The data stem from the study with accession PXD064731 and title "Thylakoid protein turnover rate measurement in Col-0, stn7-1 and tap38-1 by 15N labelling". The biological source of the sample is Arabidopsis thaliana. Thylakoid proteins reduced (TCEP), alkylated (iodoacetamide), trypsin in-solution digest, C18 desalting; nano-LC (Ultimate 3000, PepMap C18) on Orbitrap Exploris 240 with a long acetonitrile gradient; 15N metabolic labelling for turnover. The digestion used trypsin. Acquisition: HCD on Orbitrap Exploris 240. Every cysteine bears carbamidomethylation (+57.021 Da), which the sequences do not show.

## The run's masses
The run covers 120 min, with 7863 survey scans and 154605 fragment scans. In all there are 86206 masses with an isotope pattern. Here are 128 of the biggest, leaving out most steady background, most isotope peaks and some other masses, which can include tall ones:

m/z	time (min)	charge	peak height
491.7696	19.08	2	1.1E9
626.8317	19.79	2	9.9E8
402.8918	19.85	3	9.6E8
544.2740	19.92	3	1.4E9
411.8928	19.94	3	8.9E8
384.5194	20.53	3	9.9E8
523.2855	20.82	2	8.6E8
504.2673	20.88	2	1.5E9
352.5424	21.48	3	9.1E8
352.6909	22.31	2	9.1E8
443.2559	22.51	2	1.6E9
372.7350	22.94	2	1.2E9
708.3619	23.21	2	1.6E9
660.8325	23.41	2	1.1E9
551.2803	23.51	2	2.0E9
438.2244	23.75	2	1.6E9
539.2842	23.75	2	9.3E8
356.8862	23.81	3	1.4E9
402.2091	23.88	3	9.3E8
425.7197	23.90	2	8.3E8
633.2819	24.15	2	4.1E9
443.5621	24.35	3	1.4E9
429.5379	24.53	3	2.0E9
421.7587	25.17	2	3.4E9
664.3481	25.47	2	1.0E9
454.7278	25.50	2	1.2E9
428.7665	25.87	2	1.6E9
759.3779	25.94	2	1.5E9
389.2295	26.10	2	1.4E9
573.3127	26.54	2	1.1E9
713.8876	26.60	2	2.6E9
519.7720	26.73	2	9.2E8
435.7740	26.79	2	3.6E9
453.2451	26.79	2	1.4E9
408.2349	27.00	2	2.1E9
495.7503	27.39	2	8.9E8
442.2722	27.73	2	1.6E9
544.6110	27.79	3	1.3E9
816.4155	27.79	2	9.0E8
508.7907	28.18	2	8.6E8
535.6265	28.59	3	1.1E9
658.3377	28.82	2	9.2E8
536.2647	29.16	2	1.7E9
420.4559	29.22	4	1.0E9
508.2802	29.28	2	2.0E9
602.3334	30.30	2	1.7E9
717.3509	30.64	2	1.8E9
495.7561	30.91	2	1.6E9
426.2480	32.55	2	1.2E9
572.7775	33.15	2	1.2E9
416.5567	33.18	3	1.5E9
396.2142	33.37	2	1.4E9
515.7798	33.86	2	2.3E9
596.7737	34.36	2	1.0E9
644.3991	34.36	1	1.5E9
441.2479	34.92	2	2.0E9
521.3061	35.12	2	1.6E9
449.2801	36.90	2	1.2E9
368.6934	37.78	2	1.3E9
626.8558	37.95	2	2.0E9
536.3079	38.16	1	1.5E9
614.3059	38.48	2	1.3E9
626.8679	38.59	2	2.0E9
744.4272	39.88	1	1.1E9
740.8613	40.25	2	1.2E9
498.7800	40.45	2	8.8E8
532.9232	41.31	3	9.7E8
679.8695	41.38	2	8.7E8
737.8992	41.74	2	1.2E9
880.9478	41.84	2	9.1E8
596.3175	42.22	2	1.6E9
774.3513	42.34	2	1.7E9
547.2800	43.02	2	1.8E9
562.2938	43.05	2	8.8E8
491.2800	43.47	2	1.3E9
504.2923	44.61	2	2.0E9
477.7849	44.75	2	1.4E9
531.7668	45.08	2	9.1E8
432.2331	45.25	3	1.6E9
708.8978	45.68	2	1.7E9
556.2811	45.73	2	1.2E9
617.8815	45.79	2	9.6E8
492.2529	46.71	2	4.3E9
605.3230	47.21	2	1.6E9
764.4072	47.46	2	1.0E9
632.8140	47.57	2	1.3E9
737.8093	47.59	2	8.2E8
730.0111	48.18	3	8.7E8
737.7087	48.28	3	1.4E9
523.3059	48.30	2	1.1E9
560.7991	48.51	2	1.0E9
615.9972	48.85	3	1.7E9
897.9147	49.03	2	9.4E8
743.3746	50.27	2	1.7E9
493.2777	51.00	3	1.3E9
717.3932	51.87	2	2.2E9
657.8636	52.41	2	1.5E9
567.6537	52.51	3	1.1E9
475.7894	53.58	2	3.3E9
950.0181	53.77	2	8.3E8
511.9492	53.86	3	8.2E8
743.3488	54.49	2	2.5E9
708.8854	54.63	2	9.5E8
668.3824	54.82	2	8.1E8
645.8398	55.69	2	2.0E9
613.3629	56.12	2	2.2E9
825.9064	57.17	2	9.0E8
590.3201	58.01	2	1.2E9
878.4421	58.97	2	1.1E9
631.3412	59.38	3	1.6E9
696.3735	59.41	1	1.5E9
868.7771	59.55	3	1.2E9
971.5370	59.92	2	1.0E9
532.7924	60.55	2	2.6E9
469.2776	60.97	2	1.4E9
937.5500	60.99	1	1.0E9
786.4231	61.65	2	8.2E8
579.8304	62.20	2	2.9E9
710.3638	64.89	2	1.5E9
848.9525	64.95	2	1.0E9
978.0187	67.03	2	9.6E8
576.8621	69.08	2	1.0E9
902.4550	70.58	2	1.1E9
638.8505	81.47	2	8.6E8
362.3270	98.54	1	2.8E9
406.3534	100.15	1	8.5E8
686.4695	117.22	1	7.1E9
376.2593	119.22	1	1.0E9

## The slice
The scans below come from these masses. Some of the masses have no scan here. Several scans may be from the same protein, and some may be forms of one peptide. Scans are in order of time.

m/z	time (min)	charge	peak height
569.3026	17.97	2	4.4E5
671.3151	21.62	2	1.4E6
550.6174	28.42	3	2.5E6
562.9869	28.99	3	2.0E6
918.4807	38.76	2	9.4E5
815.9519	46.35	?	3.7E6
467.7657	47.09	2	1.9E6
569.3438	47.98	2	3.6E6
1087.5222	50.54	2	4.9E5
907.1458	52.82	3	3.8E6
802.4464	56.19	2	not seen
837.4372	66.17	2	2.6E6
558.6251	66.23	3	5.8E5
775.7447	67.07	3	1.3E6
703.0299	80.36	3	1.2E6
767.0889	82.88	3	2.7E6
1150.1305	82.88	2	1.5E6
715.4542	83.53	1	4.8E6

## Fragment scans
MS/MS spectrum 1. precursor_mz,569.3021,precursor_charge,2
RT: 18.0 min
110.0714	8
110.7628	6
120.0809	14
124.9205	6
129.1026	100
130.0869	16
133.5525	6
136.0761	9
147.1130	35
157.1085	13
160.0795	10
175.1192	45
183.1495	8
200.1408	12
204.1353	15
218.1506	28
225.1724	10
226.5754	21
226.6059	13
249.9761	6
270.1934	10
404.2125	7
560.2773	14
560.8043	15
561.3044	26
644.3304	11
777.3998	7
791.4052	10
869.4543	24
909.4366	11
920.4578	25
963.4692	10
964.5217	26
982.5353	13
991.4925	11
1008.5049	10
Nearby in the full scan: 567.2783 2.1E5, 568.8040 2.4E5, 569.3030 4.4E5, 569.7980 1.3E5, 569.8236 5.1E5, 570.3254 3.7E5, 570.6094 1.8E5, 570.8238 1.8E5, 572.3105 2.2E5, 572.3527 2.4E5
What each peak is: 147.1130 (y1 +K), 218.1506 (y2 +A), 270.1934 (b2 +RL), 644.3304 (b6), 791.4052 (b7 +F), 920.4578 (b8 +E), 991.4925 (b9 +A), 129.1026 (y1-H2O), 130.0869 (y1-NH3), 200.1408 (y2-H2O), 963.4692 (y9-H2O), 120.0809 (imm. F)
Peptide: RLTESGFEAK
ID confidence: 0.99
Other contenders: nothing close

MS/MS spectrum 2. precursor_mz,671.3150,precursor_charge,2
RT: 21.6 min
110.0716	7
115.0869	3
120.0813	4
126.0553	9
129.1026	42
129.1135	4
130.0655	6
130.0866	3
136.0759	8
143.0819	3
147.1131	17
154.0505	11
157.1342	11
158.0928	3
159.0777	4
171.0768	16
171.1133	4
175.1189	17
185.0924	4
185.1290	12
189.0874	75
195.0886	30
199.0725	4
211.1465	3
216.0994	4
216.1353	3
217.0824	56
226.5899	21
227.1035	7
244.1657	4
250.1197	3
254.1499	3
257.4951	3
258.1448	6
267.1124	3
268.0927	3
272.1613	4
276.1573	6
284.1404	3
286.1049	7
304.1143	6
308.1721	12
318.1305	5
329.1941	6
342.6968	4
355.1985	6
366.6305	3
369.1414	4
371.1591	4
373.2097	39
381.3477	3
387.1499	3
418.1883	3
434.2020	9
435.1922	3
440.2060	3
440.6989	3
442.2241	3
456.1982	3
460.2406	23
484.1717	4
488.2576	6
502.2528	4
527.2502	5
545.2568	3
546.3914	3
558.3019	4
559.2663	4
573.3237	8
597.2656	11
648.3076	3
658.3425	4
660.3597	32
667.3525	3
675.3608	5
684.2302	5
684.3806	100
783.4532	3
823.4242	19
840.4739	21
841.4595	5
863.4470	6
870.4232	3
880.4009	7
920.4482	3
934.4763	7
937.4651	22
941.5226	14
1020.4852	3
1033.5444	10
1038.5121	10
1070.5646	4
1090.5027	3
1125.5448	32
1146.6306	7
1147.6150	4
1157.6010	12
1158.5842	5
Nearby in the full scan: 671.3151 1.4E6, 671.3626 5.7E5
What each peak is: 147.1131 (y1 +K), 276.1573 (y2 +E), 373.2097 (y3 +P), 460.2406 (y4 +S), 573.3237 (y5 +L), 660.3597 (y6 +S), 823.4242 (y7 +Y), 937.4651 (y8 +N), 1038.5121 (y9 +T), 1125.5448 (y10 +S), 217.0824 (b2 +SE), 304.1143 (b3 +S), 129.1026 (y1-H2O), 130.0866 (y1-NH3), 258.1448 (y2-H2O), 355.1985 (y3-H2O), 199.0725 (b2-H2O), 286.1049 (b3-H2O), 387.1499 (b4-H2O), 189.0874 (a2), 318.1305 (internal EST), 136.0759 (imm. Y)
Peptide: SESTNYSLSPEK
ID confidence: 0.99
Other contenders: nothing close

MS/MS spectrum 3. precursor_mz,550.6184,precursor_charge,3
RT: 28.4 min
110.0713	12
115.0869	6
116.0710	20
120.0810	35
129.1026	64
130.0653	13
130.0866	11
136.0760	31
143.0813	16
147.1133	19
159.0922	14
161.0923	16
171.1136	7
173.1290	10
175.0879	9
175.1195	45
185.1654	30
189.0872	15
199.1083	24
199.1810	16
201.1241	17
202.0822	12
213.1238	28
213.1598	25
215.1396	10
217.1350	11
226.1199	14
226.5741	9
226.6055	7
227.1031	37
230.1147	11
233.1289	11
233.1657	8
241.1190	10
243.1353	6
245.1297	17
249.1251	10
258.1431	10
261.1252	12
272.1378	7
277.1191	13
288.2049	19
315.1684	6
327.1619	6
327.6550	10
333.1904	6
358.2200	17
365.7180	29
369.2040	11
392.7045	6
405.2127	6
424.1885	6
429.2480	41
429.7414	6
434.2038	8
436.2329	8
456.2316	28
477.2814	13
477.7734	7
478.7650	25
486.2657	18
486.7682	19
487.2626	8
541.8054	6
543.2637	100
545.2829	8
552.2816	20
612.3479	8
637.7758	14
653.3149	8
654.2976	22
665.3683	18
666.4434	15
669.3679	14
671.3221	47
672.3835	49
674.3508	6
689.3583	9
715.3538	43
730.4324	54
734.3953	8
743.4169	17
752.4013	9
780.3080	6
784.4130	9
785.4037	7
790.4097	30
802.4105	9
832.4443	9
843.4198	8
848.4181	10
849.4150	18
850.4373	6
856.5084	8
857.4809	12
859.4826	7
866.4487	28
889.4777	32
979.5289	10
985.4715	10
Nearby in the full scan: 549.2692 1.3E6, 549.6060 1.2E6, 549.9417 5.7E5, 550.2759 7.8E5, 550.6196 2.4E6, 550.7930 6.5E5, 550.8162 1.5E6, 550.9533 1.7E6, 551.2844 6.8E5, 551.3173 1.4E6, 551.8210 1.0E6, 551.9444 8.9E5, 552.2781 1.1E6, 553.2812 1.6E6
What each peak is: 175.1195 (y1 +R), 369.2040 (y3 +GH), 456.2316 (y4 +S), 543.2637 (y5 +S), 272.1378 (y5^2), 671.3221 (y6 +Q), 784.4130 (y7 +L), 392.7045 (y7^2), 985.4715 (y9 +SN), 405.2127 (b3 +KFE), 552.2816 (b4 +F), 665.3683 (b5 +I), 333.1904 (b5^2), 752.4013 (b6 +S), 866.4487 (b7 +N), 979.5289 (b8 +L), 653.3149 (y6-H2O), 654.2976 (y6-NH3), 327.1619 (y6-H2O^2), 327.6550 (y6-NH3^2), 734.3953 (b6-H2O), 848.4181 (b7-H2O), 849.4150 (b7-NH3), 545.2829 (b9-H2O^2), 315.1684 (internal ISN), 424.1885 (internal FEF), 110.0713 (imm. H), 120.0810 (imm. F)
Peptide: KFEFISNLQSSGHR
ID confidence: 0.99
Other contenders: nothing close

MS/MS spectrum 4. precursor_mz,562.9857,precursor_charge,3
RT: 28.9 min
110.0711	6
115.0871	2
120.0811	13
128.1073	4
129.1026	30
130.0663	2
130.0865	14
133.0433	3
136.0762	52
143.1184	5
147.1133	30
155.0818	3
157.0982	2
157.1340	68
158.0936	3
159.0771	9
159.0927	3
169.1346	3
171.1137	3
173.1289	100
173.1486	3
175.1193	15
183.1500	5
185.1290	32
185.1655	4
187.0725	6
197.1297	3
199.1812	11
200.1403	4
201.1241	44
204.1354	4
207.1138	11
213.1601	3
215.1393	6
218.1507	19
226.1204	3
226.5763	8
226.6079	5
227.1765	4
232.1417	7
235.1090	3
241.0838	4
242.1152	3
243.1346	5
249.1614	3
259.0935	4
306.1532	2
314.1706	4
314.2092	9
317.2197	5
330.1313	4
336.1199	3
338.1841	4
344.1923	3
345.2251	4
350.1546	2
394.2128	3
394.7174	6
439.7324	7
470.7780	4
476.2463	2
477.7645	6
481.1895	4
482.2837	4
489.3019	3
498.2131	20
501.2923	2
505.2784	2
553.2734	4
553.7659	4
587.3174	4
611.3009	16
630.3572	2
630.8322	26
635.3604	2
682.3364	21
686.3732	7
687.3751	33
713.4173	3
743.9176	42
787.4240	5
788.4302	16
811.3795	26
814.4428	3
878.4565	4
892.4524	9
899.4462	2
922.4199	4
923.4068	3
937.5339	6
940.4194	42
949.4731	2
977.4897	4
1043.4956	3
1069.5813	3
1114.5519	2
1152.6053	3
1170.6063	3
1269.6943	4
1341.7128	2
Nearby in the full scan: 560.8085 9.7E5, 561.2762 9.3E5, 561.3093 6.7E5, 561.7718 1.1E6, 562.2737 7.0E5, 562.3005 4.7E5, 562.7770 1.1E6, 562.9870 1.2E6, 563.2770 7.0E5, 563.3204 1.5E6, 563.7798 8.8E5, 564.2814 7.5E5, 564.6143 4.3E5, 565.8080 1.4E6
What each peak is: 147.1133 (y1 +K), 218.1507 (y2 +A), 317.2197 (y3 +V), 489.3019 (y5 +AT), 501.2923 (y10^2), 587.3174 (y12^2 +GD), 630.8322 (y13^2 +S), 687.3751 (y14^2 +L), 743.9176 (y15^2 +L), 201.1241 (b2 +TV), 314.2092 (b3 +L), 686.3732 (b7), 1269.6943 (b13), 129.1026 (y1-H2O), 130.0865 (y1-NH3), 200.1403 (y2-H2O), 173.1289 (a2)
Peptide: TVLLSGDREGAVATVAK
ID confidence: 0.99
Other contenders: nothing close

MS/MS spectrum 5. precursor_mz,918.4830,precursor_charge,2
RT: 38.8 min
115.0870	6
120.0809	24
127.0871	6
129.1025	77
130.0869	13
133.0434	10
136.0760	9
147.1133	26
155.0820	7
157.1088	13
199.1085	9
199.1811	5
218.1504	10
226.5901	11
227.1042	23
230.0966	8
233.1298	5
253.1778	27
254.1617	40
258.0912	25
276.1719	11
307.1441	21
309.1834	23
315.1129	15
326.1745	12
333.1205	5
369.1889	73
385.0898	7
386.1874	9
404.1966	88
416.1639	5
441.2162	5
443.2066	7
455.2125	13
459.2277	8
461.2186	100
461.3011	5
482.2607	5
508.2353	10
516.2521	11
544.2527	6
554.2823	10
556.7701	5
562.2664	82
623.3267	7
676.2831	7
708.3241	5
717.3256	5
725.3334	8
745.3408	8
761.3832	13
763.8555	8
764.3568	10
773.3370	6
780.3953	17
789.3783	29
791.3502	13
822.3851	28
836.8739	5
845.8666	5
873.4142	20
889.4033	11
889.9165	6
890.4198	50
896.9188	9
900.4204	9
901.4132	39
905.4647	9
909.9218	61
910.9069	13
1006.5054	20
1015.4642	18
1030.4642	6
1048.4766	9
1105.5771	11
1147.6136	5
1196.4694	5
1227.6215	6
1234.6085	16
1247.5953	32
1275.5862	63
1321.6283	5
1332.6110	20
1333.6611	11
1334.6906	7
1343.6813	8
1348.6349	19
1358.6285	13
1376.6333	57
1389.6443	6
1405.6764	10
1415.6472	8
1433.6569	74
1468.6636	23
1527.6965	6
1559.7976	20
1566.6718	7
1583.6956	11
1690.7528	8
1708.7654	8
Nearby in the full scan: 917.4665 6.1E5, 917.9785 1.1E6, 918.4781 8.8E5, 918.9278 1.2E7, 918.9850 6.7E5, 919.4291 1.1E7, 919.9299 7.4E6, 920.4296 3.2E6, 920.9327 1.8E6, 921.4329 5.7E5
What each peak is: 147.1133 (y1 +K), 218.1504 (y2 +A), 905.4647 (y9), 1006.5054 (y10 +T), 1105.5771 (y11 +V), 1234.6085 (y12 +E), 1559.7976 (y15 +PEV), 780.3953 (y15^2), 276.1719 (b2 +FK), 129.1025 (y1-H2O), 130.0869 (y1-NH3), 120.0809 (imm. F)
Peptide: FKPEVEVTADTAESLAK as its M+1 isotope
ID confidence: 0.90
Other contenders: nothing close

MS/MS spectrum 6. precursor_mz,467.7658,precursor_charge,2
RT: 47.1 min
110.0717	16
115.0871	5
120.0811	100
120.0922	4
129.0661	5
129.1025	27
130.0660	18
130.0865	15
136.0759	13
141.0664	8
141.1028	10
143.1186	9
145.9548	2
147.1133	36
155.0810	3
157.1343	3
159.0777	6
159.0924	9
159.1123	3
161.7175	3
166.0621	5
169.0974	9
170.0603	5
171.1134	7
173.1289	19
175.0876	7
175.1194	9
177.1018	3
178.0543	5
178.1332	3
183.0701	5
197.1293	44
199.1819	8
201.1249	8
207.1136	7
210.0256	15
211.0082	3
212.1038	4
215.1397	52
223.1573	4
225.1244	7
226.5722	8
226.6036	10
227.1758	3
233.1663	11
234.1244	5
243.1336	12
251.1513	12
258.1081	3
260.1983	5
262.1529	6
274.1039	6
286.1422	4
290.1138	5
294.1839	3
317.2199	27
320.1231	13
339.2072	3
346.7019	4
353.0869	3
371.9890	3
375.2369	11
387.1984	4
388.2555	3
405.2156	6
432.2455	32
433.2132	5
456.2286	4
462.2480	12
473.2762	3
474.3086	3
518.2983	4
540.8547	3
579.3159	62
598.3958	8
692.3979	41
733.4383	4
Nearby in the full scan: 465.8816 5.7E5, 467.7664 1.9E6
What each peak is: 147.1133 (y1 +K), 260.1983 (y2 +I), 317.2199 (y3 +G), 432.2455 (y4 +D), 579.3159 (y5 +F), 692.3979 (y6 +L), 346.7019 (y6^2), 243.1336 (b2 +EL), 129.1025 (y1-H2O), 130.0865 (y1-NH3), 225.1244 (b2-H2O), 215.1397 (a2), 143.1186 (internal GI-CO), 171.1134 (internal GI), 199.1819 (internal LL-CO), 227.1758 (internal LL), 286.1422 (internal DGI), 320.1231 (internal FDG), 120.0811 (imm. F)
Peptide: ELLFDGIK
ID confidence: 0.99
Other contenders: nothing close

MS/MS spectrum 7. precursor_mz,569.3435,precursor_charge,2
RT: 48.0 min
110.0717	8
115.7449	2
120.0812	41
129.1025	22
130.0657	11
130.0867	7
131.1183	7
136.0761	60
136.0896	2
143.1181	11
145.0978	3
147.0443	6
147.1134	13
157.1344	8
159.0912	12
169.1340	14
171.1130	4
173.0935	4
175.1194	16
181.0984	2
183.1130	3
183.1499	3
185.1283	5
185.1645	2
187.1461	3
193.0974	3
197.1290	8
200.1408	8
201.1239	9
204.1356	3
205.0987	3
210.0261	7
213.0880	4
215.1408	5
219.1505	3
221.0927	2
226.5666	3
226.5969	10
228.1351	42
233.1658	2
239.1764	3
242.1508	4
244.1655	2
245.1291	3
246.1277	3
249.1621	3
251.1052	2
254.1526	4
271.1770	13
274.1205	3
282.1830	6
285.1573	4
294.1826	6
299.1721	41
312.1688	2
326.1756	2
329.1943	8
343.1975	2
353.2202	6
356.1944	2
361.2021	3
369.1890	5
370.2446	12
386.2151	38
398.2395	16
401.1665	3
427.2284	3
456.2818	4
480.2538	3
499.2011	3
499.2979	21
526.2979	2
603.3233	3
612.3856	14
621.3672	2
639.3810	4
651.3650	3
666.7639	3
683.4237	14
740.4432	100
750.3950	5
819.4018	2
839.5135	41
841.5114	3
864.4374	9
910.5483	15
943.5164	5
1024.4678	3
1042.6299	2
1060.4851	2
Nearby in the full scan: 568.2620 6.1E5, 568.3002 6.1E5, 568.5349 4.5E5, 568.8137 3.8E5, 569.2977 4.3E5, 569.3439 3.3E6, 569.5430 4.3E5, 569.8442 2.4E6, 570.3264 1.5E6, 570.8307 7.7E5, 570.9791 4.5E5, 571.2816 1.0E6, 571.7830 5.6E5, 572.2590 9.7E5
What each peak is: 175.1194 (y1 +R), 329.1943 (y3 +PG), 386.2151 (y4 +G), 499.2979 (y5 +L), 612.3856 (y6 +L), 683.4237 (y7 +A), 740.4432 (y8 +G), 839.5135 (y9 +V), 910.5483 (y10 +A), 228.1351 (b3 +GGL), 299.1721 (b4 +A), 398.2395 (b5 +V), 526.2979 (b7 +GA), 639.3810 (b8 +L), 312.1688 (y3-NH3), 369.1890 (y4-NH3), 621.3672 (b8-H2O), 200.1408 (a3), 271.1770 (a4), 370.2446 (a5), 143.1181 (internal GL-CO), 157.1344 (internal LA-CO), 171.1130 (internal GL), 185.1283 (internal LA), 242.1508 (internal GLA)
Peptide: GGLAVGALLGPGR
ID confidence: 0.99
Other contenders: nothing close

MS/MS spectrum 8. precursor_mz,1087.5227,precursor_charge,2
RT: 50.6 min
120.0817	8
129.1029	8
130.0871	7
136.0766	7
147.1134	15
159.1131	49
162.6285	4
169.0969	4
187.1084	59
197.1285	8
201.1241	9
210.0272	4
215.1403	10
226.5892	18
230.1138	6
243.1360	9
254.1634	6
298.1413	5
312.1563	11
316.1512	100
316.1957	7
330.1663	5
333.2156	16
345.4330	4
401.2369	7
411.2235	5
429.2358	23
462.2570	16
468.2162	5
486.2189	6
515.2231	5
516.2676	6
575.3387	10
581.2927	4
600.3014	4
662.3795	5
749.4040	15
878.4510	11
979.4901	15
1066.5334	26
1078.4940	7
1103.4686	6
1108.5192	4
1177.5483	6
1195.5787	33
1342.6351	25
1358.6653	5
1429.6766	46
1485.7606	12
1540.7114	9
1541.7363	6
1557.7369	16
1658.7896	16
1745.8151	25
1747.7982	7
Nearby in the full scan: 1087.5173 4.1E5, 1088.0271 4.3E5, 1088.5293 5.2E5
What each peak is: 147.1134 (y1 +K), 333.2156 (y3 +SV), 462.2570 (y4 +E), 575.3387 (y5 +I), 662.3795 (y6 +S), 749.4040 (y7 +S), 878.4510 (y8 +E), 1066.5334 (y10 +ST), 1195.5787 (y11 +E), 1342.6351 (y12 +F), 1429.6766 (y13 +S), 1557.7369 (y14 +Q), 1658.7896 (y15 +T), 1745.8151 (y16 +S), 187.1084 (b2 +SV), 316.1512 (b3 +E), 429.2358 (b4 +I), 516.2676 (b5 +S), 1108.5192 (b10), 129.1029 (y1-H2O), 130.0871 (y1-NH3), 1540.7114 (y14-NH3), 169.0969 (b2-H2O), 298.1413 (b3-H2O), 411.2235 (b4-H2O), 1177.5483 (b11-H2O), 159.1131 (a2), 201.1241 (internal IS), 215.1403 (internal EI-CO), 230.1138 (internal TQ), 243.1360 (internal EI), 312.1563 (internal EIS-H2O), 330.1663 (internal EIS), 120.0817 (imm. F)
Peptide: SVEISTQSFESTESSIESVK
ID confidence: 0.99
Other contenders: nothing close

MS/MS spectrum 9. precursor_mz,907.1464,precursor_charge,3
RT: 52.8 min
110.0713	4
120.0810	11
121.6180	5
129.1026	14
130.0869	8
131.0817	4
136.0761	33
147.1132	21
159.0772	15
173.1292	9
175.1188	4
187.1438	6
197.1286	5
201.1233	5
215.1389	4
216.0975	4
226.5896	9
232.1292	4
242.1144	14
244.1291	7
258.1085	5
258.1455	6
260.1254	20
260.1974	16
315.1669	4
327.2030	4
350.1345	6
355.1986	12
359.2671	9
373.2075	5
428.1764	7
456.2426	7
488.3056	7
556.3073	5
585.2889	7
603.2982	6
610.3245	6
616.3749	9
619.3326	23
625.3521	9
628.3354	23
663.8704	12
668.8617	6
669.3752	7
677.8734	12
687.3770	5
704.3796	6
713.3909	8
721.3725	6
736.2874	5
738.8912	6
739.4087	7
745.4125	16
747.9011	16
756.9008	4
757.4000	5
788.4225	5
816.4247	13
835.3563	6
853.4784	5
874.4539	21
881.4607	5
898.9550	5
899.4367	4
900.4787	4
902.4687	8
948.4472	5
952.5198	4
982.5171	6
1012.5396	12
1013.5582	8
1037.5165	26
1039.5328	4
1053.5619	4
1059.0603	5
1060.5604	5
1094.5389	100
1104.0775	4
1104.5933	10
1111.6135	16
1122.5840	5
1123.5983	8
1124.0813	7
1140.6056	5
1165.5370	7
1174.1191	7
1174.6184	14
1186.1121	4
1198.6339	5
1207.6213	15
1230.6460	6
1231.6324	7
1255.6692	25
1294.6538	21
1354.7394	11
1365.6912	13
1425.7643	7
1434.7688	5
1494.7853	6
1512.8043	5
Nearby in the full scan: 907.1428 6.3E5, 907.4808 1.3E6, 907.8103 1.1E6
What each peak is: 147.1132 (y1 +K), 260.1974 (y2 +L), 359.2671 (y3 +V), 488.3056 (y4 +E), 616.3749 (y5 +Q), 745.4125 (y6 +E), 874.4539 (y7 +E), 1037.5165 (y8 +Y), 1094.5389 (y9 +G), 1207.6213 (y10 +L), 1294.6538 (y11 +S), 1365.6912 (y12 +A), 952.5198 (y18^2), 1059.0603 (y20^2 +GR), 1123.5983 (y21^2 +E), 1174.1191 (y22^2 +T), 1230.6460 (y23^2 +L), 159.0772 (b2 +TG), 260.1254 (b3 +T), 373.2075 (b4 +L), 603.2982 (b6 +TE), 816.4247 (b8 +GR), 1012.5396 (b10 +PV), 1111.6135 (b11 +V), 556.3073 (b11^2), 1198.6339 (b12 +S), 1255.6692 (b13 +G), 628.3354 (b13^2), 1354.7394 (b14 +V), 677.8734 (b14^2), 1425.7643 (b15 +A), 713.3909 (b15^2), 1512.8043 (b16 +S), 756.9008 (b16^2), 129.1026 (y1-H2O), 130.0869 (y1-NH3), 242.1144 (b3-H2O), 355.1986 (b4-H2O), 456.2426 (b5-H2O), 585.2889 (b6-H2O), 619.3326 (b13-H2O^2), 668.8617 (b14-H2O^2), 704.3796 (b15-H2O^2), 1494.7853 (b16-H2O), 747.9011 (b16-H2O^2), 131.0817 (a2), 232.1292 (a3), 788.4225 (a8), 173.1292 (internal SL-CO), 187.1438 (internal TL-CO), 197.1286 (internal PV), 201.1233 (internal SL), 215.1389 (internal TL), 244.1291 (internal VSG), 258.1085 (internal EQ), 258.1455 (internal VAS), 315.1669 (internal SGVA), 350.1345 (internal GYE), 136.0761 (imm. Y), 757.4000 (b16^2 M+1), 1174.6184 (y22^2 M+1)
Peptide: TGTLTEGRPVVSGVASLGYEEQEVLK
ID confidence: 0.99
Other contenders: nothing close

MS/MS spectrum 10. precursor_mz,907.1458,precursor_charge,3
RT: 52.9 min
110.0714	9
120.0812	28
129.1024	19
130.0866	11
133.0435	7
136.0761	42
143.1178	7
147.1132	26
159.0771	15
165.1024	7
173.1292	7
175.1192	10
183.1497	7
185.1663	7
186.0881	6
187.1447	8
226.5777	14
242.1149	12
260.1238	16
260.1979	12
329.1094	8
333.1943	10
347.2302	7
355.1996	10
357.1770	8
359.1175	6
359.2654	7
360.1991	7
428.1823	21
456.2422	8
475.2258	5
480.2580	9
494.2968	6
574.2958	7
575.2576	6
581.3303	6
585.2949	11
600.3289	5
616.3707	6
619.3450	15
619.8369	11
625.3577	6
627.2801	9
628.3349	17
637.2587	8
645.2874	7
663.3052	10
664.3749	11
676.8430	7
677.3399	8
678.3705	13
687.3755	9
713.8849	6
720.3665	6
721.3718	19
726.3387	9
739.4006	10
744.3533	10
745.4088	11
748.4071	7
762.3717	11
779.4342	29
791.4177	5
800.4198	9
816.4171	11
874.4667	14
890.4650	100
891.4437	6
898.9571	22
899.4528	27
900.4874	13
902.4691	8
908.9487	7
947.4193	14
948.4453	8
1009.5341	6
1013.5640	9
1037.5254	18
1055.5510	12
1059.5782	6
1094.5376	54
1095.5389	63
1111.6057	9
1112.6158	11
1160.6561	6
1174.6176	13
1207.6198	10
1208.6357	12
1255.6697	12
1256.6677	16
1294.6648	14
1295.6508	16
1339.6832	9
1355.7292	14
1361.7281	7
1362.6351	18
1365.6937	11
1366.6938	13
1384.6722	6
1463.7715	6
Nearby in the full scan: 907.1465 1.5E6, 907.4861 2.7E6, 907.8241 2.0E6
Same precursor as scan 9 and at about the same time. Recurring here: that scan's y5, y6, y7, y8, y9, y10, y11 and y12.
What each peak is: 147.1132 (y1 +K), 260.1979 (y2 +L), 359.2654 (y3 +V), 616.3707 (y5 +QE), 745.4088 (y6 +E), 874.4667 (y7 +E), 1037.5254 (y8 +Y), 1094.5376 (y9 +G), 1207.6198 (y10 +L), 1294.6648 (y11 +S), 1365.6937 (y12 +A), 159.0771 (b2 +TG), 260.1238 (b3 +T), 816.4171 (b8), 1111.6057 (b11 +PVV), 1255.6697 (b13 +SG), 628.3349 (b13^2), 129.1024 (y1-H2O), 130.0866 (y1-NH3), 242.1149 (b3-H2O), 355.1996 (b4-H2O), 456.2422 (b5-H2O), 585.2949 (b6-H2O), 357.1770 (internal QEV), 136.0761 (imm. Y), 1095.5389 (y9 M+1), 1112.6158 (b11 M+1), 1256.6677 (b13 M+1), 1366.6938 (y12 M+1)
Peptide: TGTLTEGRPVVSGVASLGYEEQEVLK
ID confidence: 0.99
Other contenders: nothing close

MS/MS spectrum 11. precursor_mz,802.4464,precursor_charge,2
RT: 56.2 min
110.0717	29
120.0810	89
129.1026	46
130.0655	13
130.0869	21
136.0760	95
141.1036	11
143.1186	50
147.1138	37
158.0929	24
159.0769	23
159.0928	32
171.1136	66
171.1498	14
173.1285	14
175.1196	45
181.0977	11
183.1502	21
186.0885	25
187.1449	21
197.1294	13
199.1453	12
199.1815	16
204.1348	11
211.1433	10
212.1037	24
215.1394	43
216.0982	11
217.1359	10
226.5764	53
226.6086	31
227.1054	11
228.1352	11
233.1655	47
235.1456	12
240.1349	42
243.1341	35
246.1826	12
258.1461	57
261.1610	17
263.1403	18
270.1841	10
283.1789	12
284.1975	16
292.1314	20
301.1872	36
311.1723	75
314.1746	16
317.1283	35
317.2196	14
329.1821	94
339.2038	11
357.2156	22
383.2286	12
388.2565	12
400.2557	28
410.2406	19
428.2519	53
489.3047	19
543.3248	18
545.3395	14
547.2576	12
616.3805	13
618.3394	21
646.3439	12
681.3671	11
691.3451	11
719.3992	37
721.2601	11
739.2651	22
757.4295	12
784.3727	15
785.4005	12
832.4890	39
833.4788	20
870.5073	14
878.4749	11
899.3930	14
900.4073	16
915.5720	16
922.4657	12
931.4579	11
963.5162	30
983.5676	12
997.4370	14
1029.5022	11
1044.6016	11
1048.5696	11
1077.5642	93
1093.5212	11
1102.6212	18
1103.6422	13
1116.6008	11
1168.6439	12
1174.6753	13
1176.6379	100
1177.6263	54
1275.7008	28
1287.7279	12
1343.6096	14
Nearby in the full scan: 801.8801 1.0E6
What each peak is: 147.1138 (y1 +K), 246.1826 (y2 +V), 317.2196 (y3 +A), 388.2565 (y4 +A), 489.3047 (y5 +T), 719.3992 (y7 +TE), 832.4890 (y8 +L), 963.5162 (y9 +M), 1077.5642 (y10 +N), 1176.6379 (y11 +V), 1275.7008 (y12 +V), 171.1136 (b2 +VA), 258.1461 (b3 +S), 329.1821 (b4 +A), 428.2519 (b5 +V), 129.1026 (y1-H2O), 130.0869 (y1-NH3), 240.1349 (b3-H2O), 311.1723 (b4-H2O), 410.2406 (b5-H2O), 143.1186 (a2), 301.1872 (a4), 400.2557 (a5), 270.1841 (internal AVV), 357.2156 (internal SAVV)
Peptide: VASAVVNMLTETAAVK
ID confidence: 0.99
Other contenders: nothing close

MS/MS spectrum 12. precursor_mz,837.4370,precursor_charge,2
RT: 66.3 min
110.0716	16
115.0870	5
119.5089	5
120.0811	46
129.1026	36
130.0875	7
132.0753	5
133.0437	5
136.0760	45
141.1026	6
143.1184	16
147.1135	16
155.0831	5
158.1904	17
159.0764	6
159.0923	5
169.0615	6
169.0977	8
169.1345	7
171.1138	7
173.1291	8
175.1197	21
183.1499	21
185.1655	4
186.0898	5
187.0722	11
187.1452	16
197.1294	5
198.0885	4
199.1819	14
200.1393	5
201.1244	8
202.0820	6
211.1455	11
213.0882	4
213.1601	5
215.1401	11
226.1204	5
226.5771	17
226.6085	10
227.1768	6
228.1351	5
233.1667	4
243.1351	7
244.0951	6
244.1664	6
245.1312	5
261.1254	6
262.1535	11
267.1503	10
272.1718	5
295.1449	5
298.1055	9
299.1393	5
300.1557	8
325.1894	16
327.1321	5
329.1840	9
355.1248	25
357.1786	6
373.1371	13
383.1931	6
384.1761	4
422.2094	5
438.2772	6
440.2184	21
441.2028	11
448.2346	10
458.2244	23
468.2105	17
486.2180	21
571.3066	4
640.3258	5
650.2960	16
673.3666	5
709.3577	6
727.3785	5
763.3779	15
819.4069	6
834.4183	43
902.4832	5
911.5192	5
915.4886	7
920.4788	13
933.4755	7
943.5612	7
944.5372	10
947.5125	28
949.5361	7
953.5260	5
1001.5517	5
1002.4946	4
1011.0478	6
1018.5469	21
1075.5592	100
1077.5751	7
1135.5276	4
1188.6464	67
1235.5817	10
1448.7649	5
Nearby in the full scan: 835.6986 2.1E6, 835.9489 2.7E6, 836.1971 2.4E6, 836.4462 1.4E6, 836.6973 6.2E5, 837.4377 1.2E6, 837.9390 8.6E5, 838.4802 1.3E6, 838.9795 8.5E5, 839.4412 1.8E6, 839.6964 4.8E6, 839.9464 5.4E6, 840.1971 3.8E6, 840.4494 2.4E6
What each peak is: 175.1197 (y1 +R), 448.2346 (y3 +CL), 650.2960 (y5 +SD), 763.3779 (y6 +I), 834.4183 (y7 +A), 1018.5469 (y9 +AI), 1075.5592 (y10 +G), 1188.6464 (y11 +I), 187.0722 (b2 +EG), 373.1371 (b4 +EG), 486.2180 (b5 +I), 169.0615 (b2-H2O), 298.1055 (b3-H2O), 355.1248 (b4-H2O), 468.2105 (b5-H2O), 709.3577 (b8-H2O), 159.0764 (a2), 458.2244 (a5), 244.0951 (internal GEG), 300.1557 (internal EGI), 357.1786 (internal GEGI), 133.0437 (imm. C(cam))
Peptide: EGEGIIGAIAISDCLR
ID confidence: 0.99
Other contenders: nothing close

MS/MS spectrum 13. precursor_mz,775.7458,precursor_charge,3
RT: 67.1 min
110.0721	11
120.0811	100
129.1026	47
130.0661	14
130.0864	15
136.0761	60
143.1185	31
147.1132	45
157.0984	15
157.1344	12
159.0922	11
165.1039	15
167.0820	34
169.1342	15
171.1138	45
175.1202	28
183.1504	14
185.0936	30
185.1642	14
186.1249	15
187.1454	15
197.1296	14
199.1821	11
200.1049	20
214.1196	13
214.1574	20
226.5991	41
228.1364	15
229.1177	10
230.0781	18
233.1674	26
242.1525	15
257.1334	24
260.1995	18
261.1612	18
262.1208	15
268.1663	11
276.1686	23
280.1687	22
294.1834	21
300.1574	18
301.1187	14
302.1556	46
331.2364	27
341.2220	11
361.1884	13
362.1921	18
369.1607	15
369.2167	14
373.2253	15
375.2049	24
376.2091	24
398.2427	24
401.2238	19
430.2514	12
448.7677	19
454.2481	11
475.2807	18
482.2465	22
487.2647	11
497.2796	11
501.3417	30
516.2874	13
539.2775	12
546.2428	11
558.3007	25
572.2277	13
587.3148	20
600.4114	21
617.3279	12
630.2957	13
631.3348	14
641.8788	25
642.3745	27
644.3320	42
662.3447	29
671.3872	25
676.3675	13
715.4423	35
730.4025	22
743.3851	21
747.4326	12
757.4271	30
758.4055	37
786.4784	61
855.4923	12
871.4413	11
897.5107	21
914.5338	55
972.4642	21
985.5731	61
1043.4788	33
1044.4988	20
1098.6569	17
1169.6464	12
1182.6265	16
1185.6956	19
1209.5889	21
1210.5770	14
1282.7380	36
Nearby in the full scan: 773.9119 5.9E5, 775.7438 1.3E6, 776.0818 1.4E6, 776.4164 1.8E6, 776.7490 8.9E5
What each peak is: 147.1132 (y1 +K), 260.1995 (y2 +L), 331.2364 (y3 +A), 501.3417 (y5 +GI), 600.4114 (y6 +V), 715.4423 (y7 +D), 786.4784 (y8 +A), 914.5338 (y9 +Q), 985.5731 (y10 +A), 1098.6569 (y11 +L), 1185.6956 (y12 +S), 1282.7380 (y13 +P), 641.8788 (y13^2), 171.1138 (b2 +VA), 302.1556 (b3 +M), 401.2238 (b4 +V), 630.2957 (b7 +GDG), 743.3851 (b8 +I), 972.4642 (b10 +ND), 1043.4788 (b11 +A), 129.1026 (y1-H2O), 130.0864 (y1-NH3), 897.5107 (y9-NH3), 448.7677 (y9-H2O^2), 143.1185 (a2), 230.0781 (internal GDG), 242.1525 (internal GIA), 301.1187 (internal NDA), 341.2220 (internal VGIA), 369.2167 (internal APSL), 642.3745 (y13^2 M+1)
Peptide: VAMVGDGINDAPSLAQADVGIALK
ID confidence: 0.99
Other contenders: nothing close

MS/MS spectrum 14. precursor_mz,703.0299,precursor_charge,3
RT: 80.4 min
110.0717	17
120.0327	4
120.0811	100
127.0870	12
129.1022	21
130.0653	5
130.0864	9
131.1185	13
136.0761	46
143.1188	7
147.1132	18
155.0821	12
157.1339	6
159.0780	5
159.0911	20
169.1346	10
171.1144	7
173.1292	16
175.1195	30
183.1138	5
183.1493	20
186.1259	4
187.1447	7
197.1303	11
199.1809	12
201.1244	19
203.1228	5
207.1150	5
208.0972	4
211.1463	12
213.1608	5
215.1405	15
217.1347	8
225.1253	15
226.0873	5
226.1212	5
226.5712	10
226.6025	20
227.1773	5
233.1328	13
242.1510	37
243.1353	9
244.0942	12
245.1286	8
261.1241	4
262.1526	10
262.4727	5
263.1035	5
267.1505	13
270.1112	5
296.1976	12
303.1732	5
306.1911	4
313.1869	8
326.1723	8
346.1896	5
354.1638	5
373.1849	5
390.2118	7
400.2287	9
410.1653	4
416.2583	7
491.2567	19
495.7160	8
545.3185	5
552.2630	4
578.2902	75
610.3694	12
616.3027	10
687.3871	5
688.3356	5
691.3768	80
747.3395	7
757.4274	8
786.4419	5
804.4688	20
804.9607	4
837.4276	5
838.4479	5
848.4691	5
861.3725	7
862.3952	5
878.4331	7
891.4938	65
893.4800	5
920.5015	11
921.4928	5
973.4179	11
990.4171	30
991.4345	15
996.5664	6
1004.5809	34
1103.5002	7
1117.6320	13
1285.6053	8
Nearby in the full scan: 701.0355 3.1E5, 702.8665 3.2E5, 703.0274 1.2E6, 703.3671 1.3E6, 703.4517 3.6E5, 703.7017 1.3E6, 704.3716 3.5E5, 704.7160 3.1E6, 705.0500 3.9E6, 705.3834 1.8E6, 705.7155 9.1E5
What each peak is: 175.1195 (y1 +R), 262.1526 (y2 +S), 390.2118 (y3 +Q), 491.2567 (y4 +T), 578.2902 (y5 +S), 691.3768 (y6 +I), 346.1896 (y6^2), 804.4688 (y7 +L), 891.4938 (y8 +S), 1004.5809 (y9 +L), 242.1510 (b2 +LQ), 313.1869 (b3 +A), 616.3027 (b6 +STD), 747.3395 (b7 +M), 861.3725 (b8 +N), 990.4171 (b9 +E), 1103.5002 (b10 +L), 245.1286 (y2-NH3), 373.1849 (y3-NH3), 786.4419 (y7-H2O), 225.1253 (b2-NH3), 1285.6053 (b12-H2O)
Peptide: LQASTDMNELLSLISTQSR
ID confidence: 0.99
Other contenders: nothing close

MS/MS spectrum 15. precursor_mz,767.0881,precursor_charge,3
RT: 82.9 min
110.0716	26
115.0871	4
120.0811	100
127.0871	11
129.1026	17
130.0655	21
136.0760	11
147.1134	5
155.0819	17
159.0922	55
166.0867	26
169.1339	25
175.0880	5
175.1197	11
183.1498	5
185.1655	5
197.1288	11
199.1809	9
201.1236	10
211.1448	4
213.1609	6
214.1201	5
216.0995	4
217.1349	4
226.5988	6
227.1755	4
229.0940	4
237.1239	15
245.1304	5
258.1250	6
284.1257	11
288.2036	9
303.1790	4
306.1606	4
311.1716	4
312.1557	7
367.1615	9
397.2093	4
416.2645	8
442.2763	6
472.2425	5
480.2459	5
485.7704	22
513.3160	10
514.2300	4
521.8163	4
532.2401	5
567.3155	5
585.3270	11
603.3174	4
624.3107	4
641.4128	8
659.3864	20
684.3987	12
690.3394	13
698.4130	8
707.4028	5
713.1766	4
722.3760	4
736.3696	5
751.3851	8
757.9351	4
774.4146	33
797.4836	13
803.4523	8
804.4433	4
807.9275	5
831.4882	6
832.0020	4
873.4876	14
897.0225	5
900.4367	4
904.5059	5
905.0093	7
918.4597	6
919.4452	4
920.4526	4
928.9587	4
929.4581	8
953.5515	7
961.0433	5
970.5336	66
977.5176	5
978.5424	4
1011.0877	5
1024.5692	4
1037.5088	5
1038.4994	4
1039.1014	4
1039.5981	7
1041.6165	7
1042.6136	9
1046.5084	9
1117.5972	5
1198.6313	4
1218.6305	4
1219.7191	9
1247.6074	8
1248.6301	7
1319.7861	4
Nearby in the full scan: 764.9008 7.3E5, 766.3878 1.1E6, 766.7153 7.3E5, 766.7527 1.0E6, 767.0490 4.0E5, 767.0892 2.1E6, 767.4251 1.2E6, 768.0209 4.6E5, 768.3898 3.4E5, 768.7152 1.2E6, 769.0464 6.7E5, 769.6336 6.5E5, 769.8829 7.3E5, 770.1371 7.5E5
What each peak is: 175.1197 (y1 +R), 303.1790 (y3 +AG), 416.2645 (y4 +L), 659.3864 (y7 +GSV), 774.4146 (y8 +D), 873.4876 (y9 +V), 970.5336 (y10 +P), 485.7704 (y10^2), 1117.5972 (y11 +F), 751.3851 (y15^2), 807.9275 (y16^2 +L), 472.2425 (b5), 585.3270 (b6 +L), 684.3987 (b7 +V), 797.4836 (b8 +L), 905.0093 (y18-H2O^2), 567.3155 (b6-H2O), 129.1026 (a2), 284.1257 (internal PGE), 312.1557 (internal PVD), 397.2093 (internal LPGE), 532.2401 (internal PGETF), 120.0811 (imm. F)
Peptide: VGDSLLVLPGETFPVDGSVLAGR as its M+1 isotope
ID confidence: 0.99
Other contenders: nothing close

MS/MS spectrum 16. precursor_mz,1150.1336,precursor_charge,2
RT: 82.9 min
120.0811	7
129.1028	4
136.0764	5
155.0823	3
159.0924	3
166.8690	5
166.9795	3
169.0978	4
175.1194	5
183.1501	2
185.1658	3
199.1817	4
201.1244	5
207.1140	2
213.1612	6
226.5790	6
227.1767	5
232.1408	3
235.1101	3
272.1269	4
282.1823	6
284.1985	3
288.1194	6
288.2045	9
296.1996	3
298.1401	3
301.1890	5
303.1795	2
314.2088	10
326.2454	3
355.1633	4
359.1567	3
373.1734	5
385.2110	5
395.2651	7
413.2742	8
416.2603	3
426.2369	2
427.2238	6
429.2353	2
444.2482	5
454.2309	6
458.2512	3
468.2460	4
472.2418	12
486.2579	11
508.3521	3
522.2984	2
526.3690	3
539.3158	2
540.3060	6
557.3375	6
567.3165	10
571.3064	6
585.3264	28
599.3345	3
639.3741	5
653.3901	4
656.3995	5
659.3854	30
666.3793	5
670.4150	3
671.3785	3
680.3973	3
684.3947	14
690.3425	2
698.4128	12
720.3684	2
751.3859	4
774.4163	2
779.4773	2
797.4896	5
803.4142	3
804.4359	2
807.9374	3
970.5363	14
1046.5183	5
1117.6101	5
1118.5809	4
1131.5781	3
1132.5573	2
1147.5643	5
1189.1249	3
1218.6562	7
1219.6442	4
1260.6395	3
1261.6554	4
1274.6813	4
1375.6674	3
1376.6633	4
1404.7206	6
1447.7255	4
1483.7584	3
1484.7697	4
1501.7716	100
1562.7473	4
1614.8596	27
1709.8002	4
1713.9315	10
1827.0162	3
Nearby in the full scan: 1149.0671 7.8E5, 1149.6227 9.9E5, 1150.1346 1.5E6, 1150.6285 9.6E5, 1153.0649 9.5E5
What each peak is: 175.1194 (y1 +R), 232.1408 (y2 +G), 303.1795 (y3 +A), 416.2603 (y4 +L), 659.3854 (y7 +GSV), 774.4163 (y8 +D), 970.5363 (y10 +PV), 1117.6101 (y11 +F), 1218.6562 (y12 +T), 1404.7206 (y14 +GE), 1501.7716 (y15 +P), 751.3859 (y15^2), 1614.8596 (y16 +L), 807.9374 (y16^2), 1713.9315 (y17 +V), 1827.0162 (y18 +L), 272.1269 (b3 +VGD), 359.1567 (b4 +S), 472.2418 (b5 +L), 585.3264 (b6 +L), 684.3947 (b7 +V), 797.4896 (b8 +L), 1483.7584 (y15-H2O), 1484.7697 (y15-NH3), 454.2309 (b5-H2O), 567.3165 (b6-H2O), 666.3793 (b7-H2O), 779.4773 (b8-H2O), 129.1028 (a2), 444.2482 (a5), 656.3995 (a7), 155.0823 (internal PG), 185.1658 (internal LV-CO), 199.1817 (internal LL-CO), 201.1244 (internal SL), 213.1612 (internal LV), 227.1767 (internal LL), 284.1985 (internal VLA), 288.1194 (internal GET), 296.1996 (internal SLL-H2O), 314.2088 (internal SLL), 326.2454 (internal LLV), 373.1734 (internal GDSL), 429.2353 (internal DSLL), 120.0811 (imm. F)
Peptide: VGDSLLVLPGETFPVDGSVLAGR as its M+1 isotope
ID confidence: 0.99
Other contenders: nothing close

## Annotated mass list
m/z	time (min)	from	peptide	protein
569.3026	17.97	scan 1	RLTESGFEAK	PAA2
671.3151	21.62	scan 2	SESTNYSLSPEK	PAA2
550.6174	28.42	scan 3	KFEFISNLQSSGHR	PAA2
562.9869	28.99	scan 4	TVLLSGDREGAVATVAK	PAA2
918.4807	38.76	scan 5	FKPEVEVTADTAESLAK as its M+1 isotope	PAA2
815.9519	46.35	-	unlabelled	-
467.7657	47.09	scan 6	ELLFDGIK	PAA2
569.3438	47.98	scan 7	GGLAVGALLGPGR	PAA2
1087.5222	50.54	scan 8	SVEISTQSFESTESSIESVK	PAA2
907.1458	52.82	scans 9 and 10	TGTLTEGRPVVSGVASLGYEEQEVLK	PAA2
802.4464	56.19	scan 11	VASAVVNMLTETAAVK	PAA2
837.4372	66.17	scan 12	EGEGIIGAIAISDCLR	PAA2
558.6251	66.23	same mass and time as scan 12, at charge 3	EGEGIIGAIAISDCLR	PAA2
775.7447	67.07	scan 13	VAMVGDGINDAPSLAQADVGIALK	PAA2
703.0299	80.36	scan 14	LQASTDMNELLSLISTQSR	PAA2
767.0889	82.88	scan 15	VGDSLLVLPGETFPVDGSVLAGR as its M+1 isotope	PAA2
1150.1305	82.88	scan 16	VGDSLLVLPGETFPVDGSVLAGR as its M+1 isotope	PAA2
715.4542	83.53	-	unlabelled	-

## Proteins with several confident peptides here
- Scans 1, 2, 3, 4, 5, 6, 7, 8, 9, 10, 11, 12, 13, 14, 15 and 16: 14 peptides of Copper-transporting ATPase PAA2, chloroplastic (PAA2, B9DFX7). These scans cover residues 51-70, 104-146, 221-241, 303-321, 353-375, 550-575, 677-692, 709-725 and 731-780 of its 883 residues.